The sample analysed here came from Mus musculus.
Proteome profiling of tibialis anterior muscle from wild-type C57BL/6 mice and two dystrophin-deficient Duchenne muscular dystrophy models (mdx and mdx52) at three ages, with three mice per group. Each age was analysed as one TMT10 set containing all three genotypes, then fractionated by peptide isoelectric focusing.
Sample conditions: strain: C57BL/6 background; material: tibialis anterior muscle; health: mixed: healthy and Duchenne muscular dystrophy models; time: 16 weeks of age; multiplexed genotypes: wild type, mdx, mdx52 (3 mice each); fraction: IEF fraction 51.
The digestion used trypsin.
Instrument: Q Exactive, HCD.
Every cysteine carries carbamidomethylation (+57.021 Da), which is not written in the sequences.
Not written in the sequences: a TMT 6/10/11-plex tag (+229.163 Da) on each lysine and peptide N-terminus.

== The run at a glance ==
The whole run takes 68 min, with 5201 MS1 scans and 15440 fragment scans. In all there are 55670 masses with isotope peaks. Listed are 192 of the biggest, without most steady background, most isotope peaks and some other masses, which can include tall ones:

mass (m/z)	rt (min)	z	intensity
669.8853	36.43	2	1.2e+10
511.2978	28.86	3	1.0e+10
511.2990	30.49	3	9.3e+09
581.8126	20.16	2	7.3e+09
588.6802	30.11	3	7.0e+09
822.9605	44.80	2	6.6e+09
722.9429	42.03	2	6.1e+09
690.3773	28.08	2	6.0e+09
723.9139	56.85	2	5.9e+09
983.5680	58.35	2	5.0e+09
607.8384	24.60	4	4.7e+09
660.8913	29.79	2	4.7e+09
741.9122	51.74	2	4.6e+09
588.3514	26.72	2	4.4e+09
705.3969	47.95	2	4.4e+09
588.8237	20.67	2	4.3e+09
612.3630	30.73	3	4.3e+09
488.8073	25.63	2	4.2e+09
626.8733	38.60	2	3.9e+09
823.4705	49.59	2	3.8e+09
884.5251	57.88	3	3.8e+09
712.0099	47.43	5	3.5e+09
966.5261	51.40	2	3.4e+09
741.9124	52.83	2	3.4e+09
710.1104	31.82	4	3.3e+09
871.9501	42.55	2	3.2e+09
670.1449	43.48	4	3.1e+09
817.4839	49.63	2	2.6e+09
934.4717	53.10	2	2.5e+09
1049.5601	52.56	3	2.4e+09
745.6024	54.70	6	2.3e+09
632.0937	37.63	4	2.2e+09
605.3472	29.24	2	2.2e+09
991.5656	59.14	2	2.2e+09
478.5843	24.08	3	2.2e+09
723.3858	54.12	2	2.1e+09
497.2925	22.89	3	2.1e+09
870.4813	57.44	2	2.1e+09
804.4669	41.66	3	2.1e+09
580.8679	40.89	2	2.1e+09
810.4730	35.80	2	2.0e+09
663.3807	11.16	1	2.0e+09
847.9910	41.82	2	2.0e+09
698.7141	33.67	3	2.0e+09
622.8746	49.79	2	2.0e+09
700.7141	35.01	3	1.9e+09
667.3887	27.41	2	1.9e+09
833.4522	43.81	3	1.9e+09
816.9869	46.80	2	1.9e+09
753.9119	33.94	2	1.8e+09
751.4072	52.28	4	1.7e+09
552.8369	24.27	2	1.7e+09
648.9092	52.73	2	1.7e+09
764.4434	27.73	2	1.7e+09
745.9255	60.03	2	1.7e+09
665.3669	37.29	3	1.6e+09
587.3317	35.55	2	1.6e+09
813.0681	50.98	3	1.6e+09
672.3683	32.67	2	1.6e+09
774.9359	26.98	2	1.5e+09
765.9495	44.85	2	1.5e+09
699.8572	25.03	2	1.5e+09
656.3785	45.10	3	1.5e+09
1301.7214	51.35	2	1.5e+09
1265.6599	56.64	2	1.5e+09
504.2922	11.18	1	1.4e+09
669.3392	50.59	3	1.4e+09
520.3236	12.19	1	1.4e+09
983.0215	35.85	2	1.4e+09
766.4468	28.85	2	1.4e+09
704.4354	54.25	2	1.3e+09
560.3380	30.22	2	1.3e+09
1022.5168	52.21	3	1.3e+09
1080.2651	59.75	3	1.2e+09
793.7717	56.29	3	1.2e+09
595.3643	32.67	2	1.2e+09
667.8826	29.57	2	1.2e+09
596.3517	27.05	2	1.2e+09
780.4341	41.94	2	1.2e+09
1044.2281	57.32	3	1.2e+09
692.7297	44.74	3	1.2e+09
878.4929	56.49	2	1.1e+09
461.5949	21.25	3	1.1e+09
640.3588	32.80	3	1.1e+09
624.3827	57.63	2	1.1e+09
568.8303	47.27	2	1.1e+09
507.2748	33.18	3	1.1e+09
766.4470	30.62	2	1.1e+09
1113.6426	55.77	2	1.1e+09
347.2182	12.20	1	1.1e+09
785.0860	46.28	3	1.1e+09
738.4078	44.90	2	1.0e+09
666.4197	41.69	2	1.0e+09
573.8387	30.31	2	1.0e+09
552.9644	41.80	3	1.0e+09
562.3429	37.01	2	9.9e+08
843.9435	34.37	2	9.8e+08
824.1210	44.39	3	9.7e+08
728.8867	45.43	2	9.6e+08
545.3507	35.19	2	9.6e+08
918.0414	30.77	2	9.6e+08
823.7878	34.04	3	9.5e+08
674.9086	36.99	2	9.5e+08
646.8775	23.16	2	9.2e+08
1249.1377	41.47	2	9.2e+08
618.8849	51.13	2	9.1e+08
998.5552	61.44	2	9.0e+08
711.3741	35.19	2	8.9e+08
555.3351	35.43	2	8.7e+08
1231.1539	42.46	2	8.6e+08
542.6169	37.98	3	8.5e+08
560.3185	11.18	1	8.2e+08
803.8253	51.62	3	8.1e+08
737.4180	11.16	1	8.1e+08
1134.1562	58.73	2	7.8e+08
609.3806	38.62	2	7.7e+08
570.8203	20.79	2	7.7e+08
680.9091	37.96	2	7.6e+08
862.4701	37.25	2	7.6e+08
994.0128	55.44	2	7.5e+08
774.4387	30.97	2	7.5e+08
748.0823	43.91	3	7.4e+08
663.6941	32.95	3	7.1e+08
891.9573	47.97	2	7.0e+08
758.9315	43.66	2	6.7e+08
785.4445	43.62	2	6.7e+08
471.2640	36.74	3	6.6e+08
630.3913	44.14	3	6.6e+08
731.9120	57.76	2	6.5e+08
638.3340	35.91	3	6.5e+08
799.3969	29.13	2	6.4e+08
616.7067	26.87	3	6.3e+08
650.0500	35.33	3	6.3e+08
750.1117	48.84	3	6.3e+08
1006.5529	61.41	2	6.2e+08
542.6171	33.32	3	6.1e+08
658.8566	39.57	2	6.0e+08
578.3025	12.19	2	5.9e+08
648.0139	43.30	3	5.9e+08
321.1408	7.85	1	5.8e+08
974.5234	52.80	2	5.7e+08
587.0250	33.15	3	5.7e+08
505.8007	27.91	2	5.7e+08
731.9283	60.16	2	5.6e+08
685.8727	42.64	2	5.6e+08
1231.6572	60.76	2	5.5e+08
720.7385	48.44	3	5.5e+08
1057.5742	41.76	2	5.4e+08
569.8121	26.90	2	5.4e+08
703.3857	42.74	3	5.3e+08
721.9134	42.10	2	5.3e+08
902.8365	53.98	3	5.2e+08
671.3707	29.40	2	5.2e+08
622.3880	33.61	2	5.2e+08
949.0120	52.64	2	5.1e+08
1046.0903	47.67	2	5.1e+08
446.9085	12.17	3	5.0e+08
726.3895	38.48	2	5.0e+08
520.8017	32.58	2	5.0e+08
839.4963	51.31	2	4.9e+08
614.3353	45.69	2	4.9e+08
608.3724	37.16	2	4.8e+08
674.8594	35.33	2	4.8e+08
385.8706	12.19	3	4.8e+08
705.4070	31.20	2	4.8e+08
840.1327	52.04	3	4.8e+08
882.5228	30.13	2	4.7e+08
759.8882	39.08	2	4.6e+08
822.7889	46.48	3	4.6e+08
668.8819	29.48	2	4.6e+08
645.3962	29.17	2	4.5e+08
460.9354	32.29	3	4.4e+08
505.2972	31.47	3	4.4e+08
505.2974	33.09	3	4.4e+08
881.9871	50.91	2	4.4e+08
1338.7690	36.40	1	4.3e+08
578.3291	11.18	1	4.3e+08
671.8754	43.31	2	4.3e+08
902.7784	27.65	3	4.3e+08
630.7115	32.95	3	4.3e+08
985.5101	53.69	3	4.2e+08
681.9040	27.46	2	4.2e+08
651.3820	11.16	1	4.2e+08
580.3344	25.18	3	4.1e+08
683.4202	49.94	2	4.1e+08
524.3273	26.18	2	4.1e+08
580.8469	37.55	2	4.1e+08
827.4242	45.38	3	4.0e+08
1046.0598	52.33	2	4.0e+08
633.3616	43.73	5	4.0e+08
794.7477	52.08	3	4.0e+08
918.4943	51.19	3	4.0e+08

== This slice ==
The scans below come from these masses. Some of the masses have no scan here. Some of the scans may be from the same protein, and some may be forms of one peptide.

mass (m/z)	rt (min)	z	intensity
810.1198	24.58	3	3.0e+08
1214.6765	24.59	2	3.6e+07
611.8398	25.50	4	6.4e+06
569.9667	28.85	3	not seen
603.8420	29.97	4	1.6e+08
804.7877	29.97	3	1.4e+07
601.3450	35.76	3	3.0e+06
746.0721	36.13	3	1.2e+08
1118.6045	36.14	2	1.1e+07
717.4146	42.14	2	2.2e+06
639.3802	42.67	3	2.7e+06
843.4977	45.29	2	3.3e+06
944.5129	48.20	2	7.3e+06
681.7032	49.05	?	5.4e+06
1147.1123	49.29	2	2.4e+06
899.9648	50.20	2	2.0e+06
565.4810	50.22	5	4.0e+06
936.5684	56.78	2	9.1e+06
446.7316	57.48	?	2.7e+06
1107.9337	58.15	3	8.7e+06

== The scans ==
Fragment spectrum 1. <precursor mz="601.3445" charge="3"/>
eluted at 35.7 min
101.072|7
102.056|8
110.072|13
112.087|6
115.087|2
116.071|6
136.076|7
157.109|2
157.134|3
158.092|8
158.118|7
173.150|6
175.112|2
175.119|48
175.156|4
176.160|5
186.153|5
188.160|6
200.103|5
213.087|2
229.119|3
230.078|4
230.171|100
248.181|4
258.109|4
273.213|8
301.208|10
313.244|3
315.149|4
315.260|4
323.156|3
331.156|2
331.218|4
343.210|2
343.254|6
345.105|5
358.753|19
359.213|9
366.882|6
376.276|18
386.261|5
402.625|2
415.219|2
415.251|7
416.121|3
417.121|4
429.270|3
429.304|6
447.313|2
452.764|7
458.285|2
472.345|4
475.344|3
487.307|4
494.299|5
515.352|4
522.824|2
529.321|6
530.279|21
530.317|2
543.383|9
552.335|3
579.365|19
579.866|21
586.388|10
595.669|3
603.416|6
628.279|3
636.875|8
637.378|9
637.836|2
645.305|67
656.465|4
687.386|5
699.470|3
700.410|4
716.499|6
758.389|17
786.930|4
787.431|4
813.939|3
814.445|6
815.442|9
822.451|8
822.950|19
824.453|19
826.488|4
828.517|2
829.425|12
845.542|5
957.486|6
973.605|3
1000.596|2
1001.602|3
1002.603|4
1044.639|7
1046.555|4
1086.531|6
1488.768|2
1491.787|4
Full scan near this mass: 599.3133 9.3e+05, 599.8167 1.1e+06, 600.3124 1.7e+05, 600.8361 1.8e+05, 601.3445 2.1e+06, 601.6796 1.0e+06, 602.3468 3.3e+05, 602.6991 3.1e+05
Peak labels: [(101.072, "Q immonium"), (102.056, "E immonium"), (112.087, "R-17 immonium"), (157.109, "y1-18"), (158.092, "y1-17"), (175.119, "y1"), (200.103, "internal-AQ"), (229.119, "internal-DI"), (230.078, "internal-ND"), (230.171, "intact tag"), (258.109, "internal-QE"), (273.213, "a1"), (301.208, "b1"), (345.105, "internal-NDD"), (358.753, "y4^2"), (415.251, "b2"), (429.304, "internal-AK"), (487.307, "y6^2"), (515.352, "y2-17"), (522.824, "y7^2"), (530.279, "b3"), (579.365, "y8^2"), (579.866, "y8^2 isotope"), (586.388, "y3-17"), (595.669, "prec-17^3"), (603.416, "y3"), (628.279, "b4-17"), (636.875, "y9^2"), (637.378, "y9^2 isotope"), (645.305, "b4"), (699.470, "y4-17"), (716.499, "y4"), (758.389, "b5"), (828.517, "y5-17"), (829.425, "b6"), (845.542, "y5"), (957.486, "b7"), (973.605, "y6"), (1044.639, "y7"), (1086.531, "b8")]
Top hit: ANDDIAQEIAKR - firm
Protein: Protein O-glucosyltransferase 1 (Poglut1, Q8BYB9)

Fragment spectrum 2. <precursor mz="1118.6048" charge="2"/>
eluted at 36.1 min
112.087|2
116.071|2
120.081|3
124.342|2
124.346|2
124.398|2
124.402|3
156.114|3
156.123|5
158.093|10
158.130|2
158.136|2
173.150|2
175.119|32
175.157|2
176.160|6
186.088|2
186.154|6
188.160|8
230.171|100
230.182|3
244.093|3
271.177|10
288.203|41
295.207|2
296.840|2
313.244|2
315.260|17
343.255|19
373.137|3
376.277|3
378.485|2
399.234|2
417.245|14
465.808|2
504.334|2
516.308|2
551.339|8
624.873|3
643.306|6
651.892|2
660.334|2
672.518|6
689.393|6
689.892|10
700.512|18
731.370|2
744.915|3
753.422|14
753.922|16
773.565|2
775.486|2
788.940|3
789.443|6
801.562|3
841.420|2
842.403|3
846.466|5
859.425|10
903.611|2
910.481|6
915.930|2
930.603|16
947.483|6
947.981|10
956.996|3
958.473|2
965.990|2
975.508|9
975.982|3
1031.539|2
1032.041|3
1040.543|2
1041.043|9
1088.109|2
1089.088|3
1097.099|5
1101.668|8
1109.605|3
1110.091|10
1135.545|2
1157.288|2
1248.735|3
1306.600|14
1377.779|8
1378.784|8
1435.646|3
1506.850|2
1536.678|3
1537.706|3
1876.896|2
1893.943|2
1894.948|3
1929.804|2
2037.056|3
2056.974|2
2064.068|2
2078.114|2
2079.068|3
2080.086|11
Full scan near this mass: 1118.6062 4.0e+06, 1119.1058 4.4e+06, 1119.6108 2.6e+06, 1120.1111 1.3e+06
Peak labels: [(112.087, "R-17 immonium"), (120.081, "F immonium"), (158.093, "y1-17"), (175.119, "y1"), (186.088, "internal-AN"), (230.171, "intact tag"), (244.093, "internal-NE"), (271.177, "y2-17"), (288.203, "y2"), (315.260, "a1"), (343.255, "b1"), (373.137, "internal-NEE"), (399.234, "y3-18"), (417.245, "y3"), (624.873, "b7^2"), (643.306, "y5-17"), (660.334, "y5"), (672.518, "a2"), (689.393, "b8^2"), (700.512, "b2"), (731.370, "y6"), (744.915, "b9-17^2"), (753.422, "b9^2"), (753.922, "b9^2 isotope"), (773.565, "a3"), (788.940, "b10^2"), (801.562, "b3"), (841.420, "y7-18"), (842.403, "y7-17"), (859.425, "y7"), (910.481, "b12^2"), (930.603, "b4"), (947.483, "y14^2"), (947.981, "y14^2 isotope"), (1031.539, "b14^2"), (1032.041, "b14^2 isotope"), (1101.668, "b6"), (1109.605, "prec-18^2"), (1110.091, "prec-17^2"), (1135.545, "y9"), (1248.735, "b7"), (1306.600, "y11"), (1377.779, "b8"), (1378.784, "b8 isotope"), (1435.646, "y12"), (1893.943, "y14"), (1894.948, "y14 isotope")]
Top hit: IKTEGNFEQANEELR - firm
Protein: Voltage-dependent L-type calcium channel subunit alpha-1S (Cacna1s, Q02789)

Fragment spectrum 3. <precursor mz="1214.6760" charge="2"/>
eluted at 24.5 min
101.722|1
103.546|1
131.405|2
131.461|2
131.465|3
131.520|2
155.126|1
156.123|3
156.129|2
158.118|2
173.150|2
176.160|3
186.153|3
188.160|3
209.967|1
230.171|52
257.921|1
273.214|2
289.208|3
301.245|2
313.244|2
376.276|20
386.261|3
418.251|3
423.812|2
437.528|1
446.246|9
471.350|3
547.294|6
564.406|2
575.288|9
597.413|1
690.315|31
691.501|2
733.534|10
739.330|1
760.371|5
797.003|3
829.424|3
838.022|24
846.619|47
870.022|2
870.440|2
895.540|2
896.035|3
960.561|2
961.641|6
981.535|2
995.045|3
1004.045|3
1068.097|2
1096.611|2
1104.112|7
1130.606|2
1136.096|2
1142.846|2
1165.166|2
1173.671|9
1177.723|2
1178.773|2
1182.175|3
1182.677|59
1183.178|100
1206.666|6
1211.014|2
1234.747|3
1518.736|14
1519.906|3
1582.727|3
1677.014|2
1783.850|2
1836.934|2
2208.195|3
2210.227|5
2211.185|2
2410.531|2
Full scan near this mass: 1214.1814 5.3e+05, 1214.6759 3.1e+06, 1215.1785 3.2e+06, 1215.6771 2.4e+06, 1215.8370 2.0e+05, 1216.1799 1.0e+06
Peak labels: [(230.171, "intact tag"), (289.208, "a1"), (376.276, "y1"), (418.251, "a2"), (446.246, "b2"), (547.294, "a3"), (575.288, "b3"), (690.315, "b4"), (733.534, "y2"), (838.022, "y9-64^2"), (846.619, "y3"), (870.022, "y9^2"), (961.641, "y4"), (1130.606, "b6-64"), (1177.723, "y6"), (1182.677, "prec-64^2"), (1183.178, "prec-64^2 isotope"), (1234.747, "y7"), (1518.736, "b10-64"), (1582.727, "b10")]
Top hit: SEEDM(ox)KGSEDLKK - firm
Protein: Myoglobin (Mb, P04247)

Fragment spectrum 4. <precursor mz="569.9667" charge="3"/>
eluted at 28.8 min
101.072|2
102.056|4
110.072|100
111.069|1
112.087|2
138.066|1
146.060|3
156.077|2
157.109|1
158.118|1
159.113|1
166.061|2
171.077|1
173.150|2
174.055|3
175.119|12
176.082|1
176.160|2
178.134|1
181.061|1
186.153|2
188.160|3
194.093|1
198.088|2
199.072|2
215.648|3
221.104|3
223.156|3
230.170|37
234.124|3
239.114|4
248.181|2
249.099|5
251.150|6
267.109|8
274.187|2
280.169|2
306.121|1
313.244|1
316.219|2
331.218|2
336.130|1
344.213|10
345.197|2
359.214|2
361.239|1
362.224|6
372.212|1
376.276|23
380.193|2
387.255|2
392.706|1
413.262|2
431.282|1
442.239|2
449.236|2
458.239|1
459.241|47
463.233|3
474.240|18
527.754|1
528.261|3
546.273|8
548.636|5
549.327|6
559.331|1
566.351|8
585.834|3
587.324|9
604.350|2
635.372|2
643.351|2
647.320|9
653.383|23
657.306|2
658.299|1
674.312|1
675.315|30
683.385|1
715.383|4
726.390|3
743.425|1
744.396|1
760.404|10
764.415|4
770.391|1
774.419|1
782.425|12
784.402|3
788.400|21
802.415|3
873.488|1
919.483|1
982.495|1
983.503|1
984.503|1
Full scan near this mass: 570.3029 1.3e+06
Peak labels: [(101.072, "Q immonium"), (102.056, "E immonium"), (112.087, "R-17 immonium"), (157.109, "y1-18"), (175.119, "y1"), (215.648, "y3^2"), (230.170, "intact tag"), (280.169, "y4^2"), (331.218, "y2"), (359.214, "b1"), (413.262, "y3-17"), (474.240, "b2"), (548.636, "prec-64^3"), (559.331, "y4"), (587.324, "b3"), (643.351, "y5-17"), (715.383, "b4"), (774.419, "a5"), (784.402, "b5-18"), (802.415, "b5")]
Top hit: EDIQSVM(ox)TEVRR - good
Protein: Coatomer subunit beta (Copb1, Q9JIF7)

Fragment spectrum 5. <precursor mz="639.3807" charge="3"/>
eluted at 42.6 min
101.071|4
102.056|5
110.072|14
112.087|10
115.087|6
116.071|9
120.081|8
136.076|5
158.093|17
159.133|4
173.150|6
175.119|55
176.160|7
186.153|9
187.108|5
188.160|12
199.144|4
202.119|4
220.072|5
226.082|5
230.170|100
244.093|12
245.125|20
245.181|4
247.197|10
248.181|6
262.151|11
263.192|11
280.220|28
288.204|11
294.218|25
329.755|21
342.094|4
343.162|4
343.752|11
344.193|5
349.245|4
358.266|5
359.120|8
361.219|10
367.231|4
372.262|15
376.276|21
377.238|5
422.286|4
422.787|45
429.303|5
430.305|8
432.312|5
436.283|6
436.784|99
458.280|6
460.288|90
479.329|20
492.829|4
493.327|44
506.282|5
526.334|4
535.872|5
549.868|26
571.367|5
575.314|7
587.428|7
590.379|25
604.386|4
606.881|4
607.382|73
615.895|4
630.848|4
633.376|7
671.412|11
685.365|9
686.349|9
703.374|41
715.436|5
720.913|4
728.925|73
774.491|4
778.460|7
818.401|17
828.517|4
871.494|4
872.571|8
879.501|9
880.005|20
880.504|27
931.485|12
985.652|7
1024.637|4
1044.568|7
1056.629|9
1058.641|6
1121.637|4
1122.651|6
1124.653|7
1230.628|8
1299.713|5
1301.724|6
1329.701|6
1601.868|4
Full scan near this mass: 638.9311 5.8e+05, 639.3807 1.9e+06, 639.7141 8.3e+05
Peak labels: [(101.071, "Q immonium"), (102.056, "E immonium"), (112.087, "R-17 immonium"), (158.093, "y1-17"), (175.119, "y1"), (187.108, "internal-VS"), (199.144, "internal-VV"), (230.170, "intact tag"), (244.093, "internal-DQ"), (245.125, "y2-17"), (262.151, "y2"), (294.218, "b1^2"), (343.162, "internal-QDV"), (343.752, "b2^2"), (344.193, "y3-17"), (359.120, "internal-DQD"), (361.219, "y3"), (372.262, "b3^2"), (436.784, "b4^2"), (460.288, "y4"), (493.327, "b5^2"), (549.868, "b6^2"), (575.314, "y5"), (587.428, "b1"), (607.382, "b7^2"), (633.376, "prec-18^3"), (671.412, "b8^2"), (685.365, "y6-18"), (686.349, "y6-17"), (703.374, "y6"), (728.925, "b9^2"), (778.460, "b10^2"), (818.401, "y7"), (931.485, "y8"), (985.652, "b5"), (1044.568, "y9"), (1230.628, "y11"), (1329.701, "y12")]
Top hit: KVGELLDQDVVSR - firm
Protein: ADP-ribosylhydrolase ARH3 (Adprs, Q8CG72)

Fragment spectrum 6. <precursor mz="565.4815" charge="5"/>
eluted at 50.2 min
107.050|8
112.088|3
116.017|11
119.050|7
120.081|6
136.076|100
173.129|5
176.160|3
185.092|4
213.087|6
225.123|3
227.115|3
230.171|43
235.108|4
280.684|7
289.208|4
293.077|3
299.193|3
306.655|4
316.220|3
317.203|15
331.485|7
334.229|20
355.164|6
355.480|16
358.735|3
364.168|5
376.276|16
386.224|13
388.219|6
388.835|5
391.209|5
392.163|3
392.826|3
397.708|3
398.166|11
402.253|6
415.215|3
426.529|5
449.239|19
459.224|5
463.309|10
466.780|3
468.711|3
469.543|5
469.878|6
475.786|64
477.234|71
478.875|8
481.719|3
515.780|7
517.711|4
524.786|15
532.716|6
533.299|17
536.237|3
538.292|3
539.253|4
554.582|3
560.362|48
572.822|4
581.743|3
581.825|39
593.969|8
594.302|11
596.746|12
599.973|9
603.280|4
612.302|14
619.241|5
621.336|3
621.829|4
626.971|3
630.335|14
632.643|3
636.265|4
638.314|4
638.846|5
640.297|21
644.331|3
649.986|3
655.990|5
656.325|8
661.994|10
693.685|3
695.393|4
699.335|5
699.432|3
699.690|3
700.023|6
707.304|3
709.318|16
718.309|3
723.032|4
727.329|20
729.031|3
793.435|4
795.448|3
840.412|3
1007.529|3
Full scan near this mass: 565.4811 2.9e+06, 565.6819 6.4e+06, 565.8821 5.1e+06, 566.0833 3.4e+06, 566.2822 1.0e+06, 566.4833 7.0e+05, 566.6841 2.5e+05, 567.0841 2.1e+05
Peak labels: [(112.088, "R-17 immonium"), (120.081, "F immonium"), (136.076, "Y immonium"), (185.092, "internal-PS"), (213.087, "internal-PD"), (230.171, "intact tag"), (235.108, "internal-FS"), (280.684, "y3^2"), (289.208, "a1"), (317.203, "b1"), (358.735, "y4^2"), (376.276, "y1"), (388.219, "y8^3"), (391.209, "internal-FSR"), (402.253, "y5^2"), (449.239, "a2"), (459.224, "b2-18"), (463.309, "y2"), (466.780, "y6-18^2"), (475.786, "y6^2"), (477.234, "b2"), (524.786, "y7-17^2"), (533.299, "y7^2"), (560.362, "y3"), (572.822, "y8-18^2"), (581.825, "y8^2"), (612.302, "a3"), (630.335, "y9-17^2"), (638.314, "y14^3"), (638.846, "y9^2"), (640.297, "b3"), (661.994, "y15^3"), (695.393, "y10^2"), (699.335, "a4"), (699.432, "y4-17"), (699.690, "y16^3"), (700.023, "y16^3 isotope"), (709.318, "b4-18"), (727.329, "b4"), (840.412, "b5")]
Top hit: SCYSLADQLELNPDFSRPSK with a calcium ion in place of two protons (+37.947 Da) (unlocalised) - good
Protein: Glycogen debranching enzyme (Agl, F8VPN4)

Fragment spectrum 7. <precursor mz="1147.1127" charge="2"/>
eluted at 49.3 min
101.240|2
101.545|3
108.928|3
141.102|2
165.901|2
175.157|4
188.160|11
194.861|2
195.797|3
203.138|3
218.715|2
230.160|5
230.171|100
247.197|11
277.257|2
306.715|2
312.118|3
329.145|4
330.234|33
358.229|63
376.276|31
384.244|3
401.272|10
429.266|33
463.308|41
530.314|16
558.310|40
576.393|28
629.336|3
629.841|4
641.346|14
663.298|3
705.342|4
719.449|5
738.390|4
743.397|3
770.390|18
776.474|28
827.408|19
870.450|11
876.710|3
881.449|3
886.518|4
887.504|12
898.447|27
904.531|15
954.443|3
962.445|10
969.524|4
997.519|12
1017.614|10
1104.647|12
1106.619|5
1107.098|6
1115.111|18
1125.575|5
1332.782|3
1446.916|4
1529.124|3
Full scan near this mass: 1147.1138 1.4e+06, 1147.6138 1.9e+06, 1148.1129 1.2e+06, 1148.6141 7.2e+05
Peak labels: [(230.171, "intact tag"), (329.145, "internal-QGE(me)"), (330.234, "a1"), (358.229, "b1"), (376.276, "y1"), (401.272, "a2"), (429.266, "b2"), (463.308, "y2"), (530.314, "a3"), (558.310, "b3"), (576.393, "y3"), (641.346, "b4-64"), (705.342, "b4"), (719.449, "y4"), (770.390, "b5-64"), (776.474, "y5"), (827.408, "b6-64"), (886.518, "y6-18"), (887.504, "y6-17"), (898.447, "b7-64"), (904.531, "y6"), (962.445, "b7"), (997.519, "b8-64"), (1017.614, "y7"), (1104.647, "y8"), (1115.111, "prec-64^2"), (1125.575, "b9-64")]
Top hit: QAEM(ox)EGAVQSIQGE(me)LSK - good
Protein: Caveolae-associated protein 1 (Cavin1, O54724)

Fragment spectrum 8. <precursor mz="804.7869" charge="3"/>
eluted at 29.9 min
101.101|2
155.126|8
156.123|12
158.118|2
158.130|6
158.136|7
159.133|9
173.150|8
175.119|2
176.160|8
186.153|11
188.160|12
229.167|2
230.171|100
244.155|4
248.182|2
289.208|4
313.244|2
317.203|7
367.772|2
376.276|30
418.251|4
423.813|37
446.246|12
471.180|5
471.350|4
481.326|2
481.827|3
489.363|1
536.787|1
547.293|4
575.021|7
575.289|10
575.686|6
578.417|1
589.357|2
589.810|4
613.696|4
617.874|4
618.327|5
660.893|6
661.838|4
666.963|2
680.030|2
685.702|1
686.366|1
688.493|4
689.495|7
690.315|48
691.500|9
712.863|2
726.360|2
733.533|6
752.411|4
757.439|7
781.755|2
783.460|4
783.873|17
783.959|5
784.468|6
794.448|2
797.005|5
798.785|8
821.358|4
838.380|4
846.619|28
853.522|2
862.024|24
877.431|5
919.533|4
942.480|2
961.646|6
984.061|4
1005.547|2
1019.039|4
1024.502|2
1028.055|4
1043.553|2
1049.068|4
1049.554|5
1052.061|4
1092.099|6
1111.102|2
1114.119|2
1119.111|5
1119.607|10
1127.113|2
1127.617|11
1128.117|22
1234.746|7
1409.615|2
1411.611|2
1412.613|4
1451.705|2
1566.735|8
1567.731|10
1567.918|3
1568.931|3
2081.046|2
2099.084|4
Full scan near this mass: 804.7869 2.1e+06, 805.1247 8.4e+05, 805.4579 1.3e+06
Against scan 3, this peptide measures about 16.00 Da lighter. The peaks in common include scan 3's b2, b3, b4, y1, y2, y3, y4 and y7. Moved by the same mass, divided by the ion's charge: that scan's b10 to 1566.735, y9^2 to 862.024.
Peak labels: [(230.171, "intact tag"), (289.208, "a1"), (317.203, "b1"), (376.276, "y1"), (418.251, "a2"), (423.813, "y3^2"), (446.246, "b2"), (471.350, "internal-LK"), (481.326, "y4^2"), (547.293, "a3"), (575.289, "b3"), (589.810, "b6^2"), (617.874, "y7^2"), (618.327, "b7^2"), (661.838, "b8^2"), (690.315, "b4"), (726.360, "b9^2"), (733.533, "y2"), (783.873, "b10^2"), (798.785, "prec-18^3"), (821.358, "b5"), (846.619, "y3"), (862.024, "y9^2"), (919.533, "y10^2"), (961.646, "y4"), (984.061, "y11^2"), (1019.039, "b12^2"), (1234.746, "y7"), (1451.705, "b9"), (1566.735, "b10"), (1567.731, "b10 isotope")]
Top hit: SEEDMKGSEDLKK - firm
Protein: Myoglobin (Mb, P04247)

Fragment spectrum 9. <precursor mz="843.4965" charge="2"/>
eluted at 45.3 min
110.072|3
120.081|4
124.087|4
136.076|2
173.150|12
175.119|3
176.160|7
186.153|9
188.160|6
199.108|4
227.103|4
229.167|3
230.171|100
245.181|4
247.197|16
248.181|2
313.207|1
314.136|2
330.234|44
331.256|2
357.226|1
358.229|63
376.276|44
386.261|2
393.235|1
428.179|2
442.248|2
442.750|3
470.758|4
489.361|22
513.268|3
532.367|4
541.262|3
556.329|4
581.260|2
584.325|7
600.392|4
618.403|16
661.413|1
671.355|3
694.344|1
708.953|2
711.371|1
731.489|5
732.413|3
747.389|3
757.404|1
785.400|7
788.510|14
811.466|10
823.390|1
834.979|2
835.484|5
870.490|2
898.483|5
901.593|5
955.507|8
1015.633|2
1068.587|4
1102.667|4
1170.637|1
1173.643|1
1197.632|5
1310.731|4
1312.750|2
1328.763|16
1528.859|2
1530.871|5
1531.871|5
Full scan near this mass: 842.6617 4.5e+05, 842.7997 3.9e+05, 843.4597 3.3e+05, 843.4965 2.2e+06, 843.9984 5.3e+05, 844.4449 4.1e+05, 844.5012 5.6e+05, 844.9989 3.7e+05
Peak labels: [(199.108, "internal-PE-28"), (227.103, "internal-PE"), (230.171, "intact tag"), (314.136, "internal-PES"), (330.234, "a1"), (358.229, "b1"), (376.276, "y1"), (428.179, "internal-PESN"), (489.361, "y2"), (541.262, "internal-PESNL"), (556.329, "a3"), (584.325, "b3"), (600.392, "y3-18"), (618.403, "y3"), (671.355, "b4"), (731.489, "y4"), (757.404, "a5"), (785.400, "b5"), (788.510, "y5"), (834.979, "prec-17^2"), (835.484, "prec-17^2 isotope"), (870.490, "a6"), (898.483, "b6"), (901.593, "y6"), (955.507, "b7"), (1015.633, "y7"), (1068.587, "b8"), (1102.667, "y8"), (1197.632, "b9"), (1328.763, "y10")]
Top hit: QPESNLGIEIK - firm
Protein: Growth/differentiation factor 8 (Mstn, O08689)

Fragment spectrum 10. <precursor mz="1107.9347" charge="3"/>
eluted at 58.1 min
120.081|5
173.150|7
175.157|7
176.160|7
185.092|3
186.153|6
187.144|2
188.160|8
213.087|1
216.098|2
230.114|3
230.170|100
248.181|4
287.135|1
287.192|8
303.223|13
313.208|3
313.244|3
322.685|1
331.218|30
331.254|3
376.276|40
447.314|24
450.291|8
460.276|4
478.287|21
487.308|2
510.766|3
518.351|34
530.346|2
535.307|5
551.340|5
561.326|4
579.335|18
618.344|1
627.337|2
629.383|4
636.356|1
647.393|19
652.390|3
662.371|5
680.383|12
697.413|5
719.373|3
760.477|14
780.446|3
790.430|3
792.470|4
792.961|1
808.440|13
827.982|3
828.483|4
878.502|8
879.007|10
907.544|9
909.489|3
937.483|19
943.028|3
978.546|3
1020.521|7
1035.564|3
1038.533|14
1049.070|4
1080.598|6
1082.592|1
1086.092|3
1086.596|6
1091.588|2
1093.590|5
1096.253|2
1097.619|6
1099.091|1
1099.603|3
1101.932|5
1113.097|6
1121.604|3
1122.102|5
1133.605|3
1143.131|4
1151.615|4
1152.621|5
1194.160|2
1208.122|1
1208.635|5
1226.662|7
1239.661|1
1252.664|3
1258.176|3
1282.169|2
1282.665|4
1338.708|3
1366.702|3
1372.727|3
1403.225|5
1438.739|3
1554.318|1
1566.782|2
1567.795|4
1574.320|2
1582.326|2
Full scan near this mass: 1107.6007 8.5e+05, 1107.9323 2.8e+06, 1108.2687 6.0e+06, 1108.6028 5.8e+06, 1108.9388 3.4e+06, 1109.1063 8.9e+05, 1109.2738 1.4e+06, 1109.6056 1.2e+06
Peak labels: [(120.081, "F immonium"), (216.098, "internal-TN"), (230.114, "internal-TQ"), (230.170, "intact tag"), (287.135, "internal-TNA"), (303.223, "a1"), (331.218, "b1"), (376.276, "y1"), (447.314, "y2"), (450.291, "a2"), (460.276, "b2-18"), (478.287, "b2"), (487.308, "internal-KE"), (518.351, "y3"), (551.340, "a3"), (561.326, "b3-18"), (579.335, "b3"), (629.383, "y4-18"), (647.393, "y4"), (652.390, "a4"), (662.371, "b4-18"), (680.383, "b4"), (760.477, "y5"), (780.446, "a5"), (790.430, "b5-18"), (792.470, "y9^2"), (808.440, "b5"), (827.982, "y10^2"), (828.483, "y10^2 isotope"), (878.502, "y11^2"), (879.007, "y11^2 isotope"), (907.544, "y6"), (909.489, "a6"), (937.483, "b6"), (943.028, "y12^2"), (978.546, "y13^2"), (1020.521, "b7-18"), (1035.564, "y14^2"), (1038.533, "b7"), (1080.598, "y7-17"), (1086.092, "y15^2"), (1086.596, "y15^2 isotope"), (1097.619, "y7"), (1101.932, "prec-18^3"), (1113.097, "b16^2"), (1133.605, "b8-18"), (1151.615, "b8"), (1152.621, "b8 isotope"), (1208.122, "b17^2"), (1226.662, "y8"), (1252.664, "b9"), (1338.708, "a10"), (1366.702, "b10"), (1566.782, "b12"), (1567.795, "b12 isotope")]
Top hit: TFTTQETITNAETAKEW(kyn)FLEAAK - good
Protein: Glucose-6-phosphate isomerase (Gpi, P06745)

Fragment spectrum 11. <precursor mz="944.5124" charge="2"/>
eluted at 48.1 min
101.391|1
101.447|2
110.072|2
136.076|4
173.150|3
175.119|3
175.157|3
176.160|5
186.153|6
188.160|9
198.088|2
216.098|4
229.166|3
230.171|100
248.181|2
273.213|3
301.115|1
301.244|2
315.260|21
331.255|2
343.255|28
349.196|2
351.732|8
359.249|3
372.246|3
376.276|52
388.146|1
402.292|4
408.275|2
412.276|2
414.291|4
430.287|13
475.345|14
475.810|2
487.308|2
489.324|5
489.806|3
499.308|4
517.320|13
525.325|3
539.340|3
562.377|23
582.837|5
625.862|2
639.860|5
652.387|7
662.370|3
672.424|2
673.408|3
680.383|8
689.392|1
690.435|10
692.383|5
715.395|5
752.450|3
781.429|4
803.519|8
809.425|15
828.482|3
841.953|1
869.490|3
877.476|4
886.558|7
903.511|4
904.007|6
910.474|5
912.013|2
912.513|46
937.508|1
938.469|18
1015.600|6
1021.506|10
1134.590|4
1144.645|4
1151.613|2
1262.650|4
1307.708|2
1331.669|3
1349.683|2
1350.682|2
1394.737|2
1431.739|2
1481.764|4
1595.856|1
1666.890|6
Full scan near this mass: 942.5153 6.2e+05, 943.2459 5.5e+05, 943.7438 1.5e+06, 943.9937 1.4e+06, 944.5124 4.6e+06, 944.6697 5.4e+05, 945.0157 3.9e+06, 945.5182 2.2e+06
Peak labels: [(136.076, "Y immonium"), (198.088, "internal-QS-18"), (216.098, "internal-QS"), (230.171, "intact tag"), (315.260, "a1"), (343.255, "b1"), (359.249, "y1-17"), (376.276, "y1"), (402.292, "a2"), (412.276, "b2-18"), (430.287, "b2"), (475.345, "y2"), (489.324, "a3"), (499.308, "b3-18"), (517.320, "b3"), (562.377, "y3"), (652.387, "a4"), (662.370, "b4-18"), (672.424, "y4-18"), (673.408, "y4-17"), (680.383, "b4"), (690.435, "y4"), (781.429, "a5"), (803.519, "y5"), (809.425, "b5"), (886.558, "y6-64"), (910.474, "a6"), (912.513, "prec-64^2"), (938.469, "b6"), (1015.600, "y7-64"), (1021.506, "b7-64"), (1134.590, "b8-64"), (1144.645, "y8-64"), (1262.650, "b9-64"), (1307.708, "y9-64"), (1349.683, "b10-64"), (1350.682, "b10-64 isotope"), (1394.737, "y10-64"), (1481.764, "y11-64")]
Top hit: LSSYEEM(ox)LQSVK - firm
Protein: Exocyst complex component 1 (Exoc1, Q8R3S6)

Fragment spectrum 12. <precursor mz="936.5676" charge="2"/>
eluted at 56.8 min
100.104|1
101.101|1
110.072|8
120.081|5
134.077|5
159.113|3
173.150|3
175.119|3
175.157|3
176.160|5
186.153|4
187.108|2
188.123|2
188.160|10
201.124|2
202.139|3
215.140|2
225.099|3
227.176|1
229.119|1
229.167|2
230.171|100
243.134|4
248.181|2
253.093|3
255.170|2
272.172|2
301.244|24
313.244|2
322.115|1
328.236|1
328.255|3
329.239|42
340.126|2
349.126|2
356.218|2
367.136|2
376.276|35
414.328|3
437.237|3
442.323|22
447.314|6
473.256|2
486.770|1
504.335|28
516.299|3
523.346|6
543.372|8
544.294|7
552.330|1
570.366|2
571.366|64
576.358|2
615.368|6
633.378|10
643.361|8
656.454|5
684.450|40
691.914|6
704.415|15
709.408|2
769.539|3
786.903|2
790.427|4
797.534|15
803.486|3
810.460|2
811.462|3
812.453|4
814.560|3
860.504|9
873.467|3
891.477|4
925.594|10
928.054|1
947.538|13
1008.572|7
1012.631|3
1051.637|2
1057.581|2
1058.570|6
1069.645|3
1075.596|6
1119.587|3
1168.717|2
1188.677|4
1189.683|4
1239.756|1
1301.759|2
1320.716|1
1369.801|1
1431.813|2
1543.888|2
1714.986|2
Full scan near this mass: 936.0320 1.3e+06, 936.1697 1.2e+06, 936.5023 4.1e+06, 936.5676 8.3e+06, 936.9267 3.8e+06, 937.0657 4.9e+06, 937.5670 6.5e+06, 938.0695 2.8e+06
Peak labels: [(215.140, "internal-LE-28"), (227.176, "internal-LI"), (230.171, "intact tag"), (243.134, "internal-LE"), (301.244, "a1"), (329.239, "b1"), (356.218, "internal-LEL"), (376.276, "y1"), (414.328, "a2"), (442.323, "b2"), (447.314, "y2"), (504.335, "y3"), (543.372, "a3"), (571.366, "b3"), (615.368, "y4-18"), (633.378, "y4"), (656.454, "a4"), (684.450, "b4"), (704.415, "y5"), (769.539, "a5"), (797.534, "b5"), (803.486, "y6"), (860.504, "y7"), (925.594, "b6"), (928.054, "prec-17^2"), (947.538, "y8"), (1012.631, "b7"), (1051.637, "b8-18"), (1057.581, "y9-18"), (1058.570, "y9-17"), (1069.645, "b8"), (1075.596, "y9"), (1168.717, "b9"), (1188.677, "y10"), (1189.683, "y10 isotope"), (1239.756, "b10"), (1301.759, "y11"), (1543.888, "y13")]
Top hit: VLELIQSGVAEGAK - firm
Protein: Retinal dehydrogenase 2 (Aldh1a2, Q62148)

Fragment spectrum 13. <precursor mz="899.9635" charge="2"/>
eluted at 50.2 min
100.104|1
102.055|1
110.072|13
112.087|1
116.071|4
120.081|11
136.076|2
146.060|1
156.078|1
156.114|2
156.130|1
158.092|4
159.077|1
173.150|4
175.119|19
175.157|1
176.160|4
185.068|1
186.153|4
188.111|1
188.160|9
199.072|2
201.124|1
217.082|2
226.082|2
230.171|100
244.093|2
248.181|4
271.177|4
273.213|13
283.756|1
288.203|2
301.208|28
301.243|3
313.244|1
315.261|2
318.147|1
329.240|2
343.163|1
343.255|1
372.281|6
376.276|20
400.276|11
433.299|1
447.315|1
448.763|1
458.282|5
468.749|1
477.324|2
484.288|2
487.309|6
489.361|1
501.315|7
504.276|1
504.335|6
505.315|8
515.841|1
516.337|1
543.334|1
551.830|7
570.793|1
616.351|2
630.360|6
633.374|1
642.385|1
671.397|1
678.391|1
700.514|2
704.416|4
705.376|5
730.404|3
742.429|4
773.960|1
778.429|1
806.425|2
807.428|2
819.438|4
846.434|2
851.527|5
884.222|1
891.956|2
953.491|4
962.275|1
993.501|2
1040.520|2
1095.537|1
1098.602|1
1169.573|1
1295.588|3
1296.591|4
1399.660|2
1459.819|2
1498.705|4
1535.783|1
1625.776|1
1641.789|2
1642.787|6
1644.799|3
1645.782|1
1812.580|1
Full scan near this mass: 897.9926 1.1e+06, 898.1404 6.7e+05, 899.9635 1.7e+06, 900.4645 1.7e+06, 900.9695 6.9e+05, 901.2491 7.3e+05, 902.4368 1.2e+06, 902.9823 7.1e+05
Peak labels: [(102.055, "E immonium"), (112.087, "R-17 immonium"), (120.081, "F immonium"), (158.092, "y1-17"), (175.119, "y1"), (230.171, "intact tag"), (271.177, "y2-17"), (273.213, "a1"), (288.203, "y2"), (301.208, "b1"), (343.163, "internal-ENV"), (372.281, "a2"), (400.276, "b2"), (484.288, "y4-17"), (487.309, "b3"), (501.315, "y4"), (630.360, "y5"), (705.376, "b4"), (778.429, "a5"), (806.425, "b5"), (846.434, "y7"), (953.491, "b6"), (993.501, "y8"), (1040.520, "b7"), (1169.573, "b8"), (1295.588, "y10-17"), (1296.591, "y10-17 isotope"), (1399.660, "y11"), (1498.705, "y12")]
Top hit: AVSW(diox)TFSEENVIR - good
Protein: Thioredoxin-related transmembrane protein 2 (Tmx2, Q9D710)

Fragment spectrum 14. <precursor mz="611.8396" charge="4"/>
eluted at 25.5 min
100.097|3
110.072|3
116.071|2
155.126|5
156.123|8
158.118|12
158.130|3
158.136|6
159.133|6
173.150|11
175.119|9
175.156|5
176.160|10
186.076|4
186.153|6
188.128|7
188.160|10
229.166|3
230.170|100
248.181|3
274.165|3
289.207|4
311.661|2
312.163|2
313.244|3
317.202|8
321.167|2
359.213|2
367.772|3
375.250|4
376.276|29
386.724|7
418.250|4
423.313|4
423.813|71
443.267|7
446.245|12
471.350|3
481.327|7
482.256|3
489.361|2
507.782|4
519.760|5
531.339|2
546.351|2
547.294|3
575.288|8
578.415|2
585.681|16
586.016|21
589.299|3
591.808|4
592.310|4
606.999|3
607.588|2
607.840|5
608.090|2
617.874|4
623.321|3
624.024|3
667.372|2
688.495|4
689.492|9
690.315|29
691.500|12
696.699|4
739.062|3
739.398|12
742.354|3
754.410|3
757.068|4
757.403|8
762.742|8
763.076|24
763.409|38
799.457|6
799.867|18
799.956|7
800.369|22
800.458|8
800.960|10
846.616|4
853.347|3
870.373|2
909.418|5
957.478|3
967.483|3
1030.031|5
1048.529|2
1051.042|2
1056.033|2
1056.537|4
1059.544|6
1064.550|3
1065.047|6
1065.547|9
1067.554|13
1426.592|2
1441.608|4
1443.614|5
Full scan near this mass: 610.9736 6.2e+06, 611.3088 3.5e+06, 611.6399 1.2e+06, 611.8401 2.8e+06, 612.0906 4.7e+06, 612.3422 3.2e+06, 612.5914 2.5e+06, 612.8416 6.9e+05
Against scan 8, this peptide measures about 31.99 Da heavier. The peaks in common include that scan's b2, b3, b4, y1, y3, y3^2, y4^2 and y7^2. Shifted by that mass, divided by the ion's charge: scan 8's b5 to 853.347, b9^2 to 742.354, b10^2 to 799.867.
Peak labels: [(230.170, "intact tag"), (289.207, "a1"), (317.202, "b1"), (376.276, "y1"), (418.250, "a2"), (423.813, "y3^2"), (446.245, "b2"), (481.327, "y4^2"), (531.339, "y8^3"), (547.294, "a3"), (575.288, "b3"), (585.681, "y9^3"), (586.016, "y9^3 isotope"), (607.588, "prec-17^4"), (607.840, "prec-17^4 isotope"), (608.090, "prec-17^4 2nd isotope"), (617.874, "y7^2"), (624.024, "y10^3"), (690.315, "b4"), (742.354, "b9^2"), (799.867, "b10^2"), (800.369, "b10^2 isotope"), (846.616, "y3"), (853.347, "b5")]
Top hit: SEEDM(diox)KGSEDLKK - good
Protein: Myoglobin (Mb, P04247)

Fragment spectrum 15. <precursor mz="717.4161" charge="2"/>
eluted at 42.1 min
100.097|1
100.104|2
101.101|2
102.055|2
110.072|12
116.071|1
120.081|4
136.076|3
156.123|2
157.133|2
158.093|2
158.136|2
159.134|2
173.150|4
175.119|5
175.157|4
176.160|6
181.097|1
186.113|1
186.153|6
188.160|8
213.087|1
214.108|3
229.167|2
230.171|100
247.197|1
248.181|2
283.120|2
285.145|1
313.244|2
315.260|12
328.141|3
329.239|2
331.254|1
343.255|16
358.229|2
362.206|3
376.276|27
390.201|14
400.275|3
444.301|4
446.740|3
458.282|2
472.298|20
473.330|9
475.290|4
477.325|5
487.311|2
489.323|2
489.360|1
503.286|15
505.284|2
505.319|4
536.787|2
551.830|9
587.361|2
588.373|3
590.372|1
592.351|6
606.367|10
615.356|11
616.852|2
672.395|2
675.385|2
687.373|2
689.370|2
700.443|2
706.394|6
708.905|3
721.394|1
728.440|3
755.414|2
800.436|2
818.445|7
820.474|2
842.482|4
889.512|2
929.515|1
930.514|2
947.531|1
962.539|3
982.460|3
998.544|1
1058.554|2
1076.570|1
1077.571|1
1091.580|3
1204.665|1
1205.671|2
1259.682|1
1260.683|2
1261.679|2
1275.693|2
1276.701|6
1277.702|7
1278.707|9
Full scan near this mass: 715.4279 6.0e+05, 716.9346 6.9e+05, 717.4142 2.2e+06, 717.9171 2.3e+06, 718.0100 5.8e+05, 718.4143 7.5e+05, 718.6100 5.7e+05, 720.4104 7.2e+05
Peak labels: [(102.055, "E immonium"), (230.171, "intact tag"), (315.260, "a1"), (343.255, "b1"), (376.276, "y1"), (444.301, "a2"), (472.298, "b2"), (487.311, "y2-18"), (505.319, "y2"), (587.361, "a3"), (592.351, "y3"), (615.356, "b3"), (689.370, "y4-17"), (700.443, "a4"), (706.394, "y4"), (708.905, "prec-17^2"), (728.440, "b4"), (842.482, "b5"), (929.515, "b6"), (962.539, "y6"), (1058.554, "b7"), (1091.580, "y7")]
Top hit: LEE(me)LNSEK - good
Protein: Glycogen debranching enzyme (Agl, F8VPN4)

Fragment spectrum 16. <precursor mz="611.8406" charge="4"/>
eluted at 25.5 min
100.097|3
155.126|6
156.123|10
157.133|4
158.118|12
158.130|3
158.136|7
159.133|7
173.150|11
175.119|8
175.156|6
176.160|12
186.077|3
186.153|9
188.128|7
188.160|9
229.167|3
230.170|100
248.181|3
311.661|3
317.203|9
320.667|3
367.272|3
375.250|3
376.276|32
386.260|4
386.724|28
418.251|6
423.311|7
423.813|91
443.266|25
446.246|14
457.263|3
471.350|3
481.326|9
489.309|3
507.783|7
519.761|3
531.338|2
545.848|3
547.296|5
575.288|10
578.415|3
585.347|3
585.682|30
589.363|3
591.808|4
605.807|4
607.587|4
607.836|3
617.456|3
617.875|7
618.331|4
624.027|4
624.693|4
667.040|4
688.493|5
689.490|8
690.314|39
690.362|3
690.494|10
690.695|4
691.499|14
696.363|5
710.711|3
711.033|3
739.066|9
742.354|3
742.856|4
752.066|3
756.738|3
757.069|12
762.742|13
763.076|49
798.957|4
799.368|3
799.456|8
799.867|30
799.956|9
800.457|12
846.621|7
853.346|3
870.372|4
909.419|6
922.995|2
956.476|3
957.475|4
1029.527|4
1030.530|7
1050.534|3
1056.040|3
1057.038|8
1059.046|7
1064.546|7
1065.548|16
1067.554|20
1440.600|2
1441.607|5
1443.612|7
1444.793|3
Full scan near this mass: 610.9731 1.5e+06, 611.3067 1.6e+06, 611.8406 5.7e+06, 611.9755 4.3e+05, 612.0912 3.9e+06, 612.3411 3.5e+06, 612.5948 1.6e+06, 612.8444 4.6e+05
Same precursor as scan 14 and at about the same time. Shared peaks include that scan's y1, y3, y3^2, y4^2, y7^2, y8^3, y9^3 and y10^3.
Peak labels: [(230.170, "intact tag"), (317.203, "b1"), (367.272, "y2^2"), (376.276, "y1"), (418.251, "a2"), (423.813, "y3^2"), (446.246, "b2"), (481.326, "y4^2"), (531.338, "y8^3"), (545.848, "y5^2"), (547.296, "a3"), (575.288, "b3"), (585.682, "y9^3"), (589.363, "y6^2"), (605.807, "b6^2"), (607.587, "prec-17^4"), (607.836, "prec-17^4 isotope"), (617.875, "y7^2"), (624.027, "y10^3"), (667.040, "y11^3"), (690.314, "b4"), (690.362, "b12^3"), (690.695, "b12^3 isotope"), (742.354, "b9^2"), (742.856, "b9^2 isotope"), (799.867, "b10^2"), (846.621, "y3"), (853.346, "b5")]
Top hit: SEEDM(diox)KGSEDLKK - good
Protein: Myoglobin (Mb, P04247)

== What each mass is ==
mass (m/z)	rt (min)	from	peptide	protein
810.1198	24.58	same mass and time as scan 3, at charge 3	SEEDM(ox)KGSEDLKK	Mb
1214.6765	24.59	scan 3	SEEDM(ox)KGSEDLKK	Mb
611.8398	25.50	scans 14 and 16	SEEDM(diox)KGSEDLKK	Mb
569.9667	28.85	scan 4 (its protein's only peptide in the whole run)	EDIQSVM(ox)TEVRR	Copb1 (rests on one peptide)
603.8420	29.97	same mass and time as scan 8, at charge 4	SEEDMKGSEDLKK	Mb
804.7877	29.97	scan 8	SEEDMKGSEDLKK	Mb
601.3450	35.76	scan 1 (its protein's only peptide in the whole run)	ANDDIAQEIAKR	Poglut1 (rests on one peptide)
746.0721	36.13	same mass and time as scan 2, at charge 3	IKTEGNFEQANEELR	Cacna1s
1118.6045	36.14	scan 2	IKTEGNFEQANEELR	Cacna1s
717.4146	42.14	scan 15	LEE(me)LNSEK	Agl
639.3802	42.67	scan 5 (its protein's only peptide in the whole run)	KVGELLDQDVVSR	Adprs (rests on one peptide)
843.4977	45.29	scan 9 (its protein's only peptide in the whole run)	QPESNLGIEIK	Mstn (rests on one peptide)
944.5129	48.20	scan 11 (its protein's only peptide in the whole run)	LSSYEEM(ox)LQSVK	Exoc1 (rests on one peptide)
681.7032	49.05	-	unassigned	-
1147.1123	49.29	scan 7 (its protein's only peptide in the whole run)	QAEM(ox)EGAVQSIQGE(me)LSK	Cavin1 (rests on one peptide)
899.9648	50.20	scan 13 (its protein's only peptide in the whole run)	AVSW(diox)TFSEENVIR	Tmx2 (rests on one peptide)
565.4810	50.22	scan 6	SCYSLADQLELNPDFSRPSK with a calcium ion in place of two protons (+37.947 Da) (unlocalised)	Agl
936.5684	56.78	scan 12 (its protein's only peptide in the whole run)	VLELIQSGVAEGAK	Aldh1a2 (rests on one peptide)
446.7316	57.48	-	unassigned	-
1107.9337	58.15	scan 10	TFTTQETITNAETAKEW(kyn)FLEAAK	Gpi

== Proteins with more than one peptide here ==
- Scans 6 and 15: 2 peptides of Glycogen debranching enzyme (Agl, F8VPN4). These scans cover residues 171-190 and 378-385 of its 1532 residues.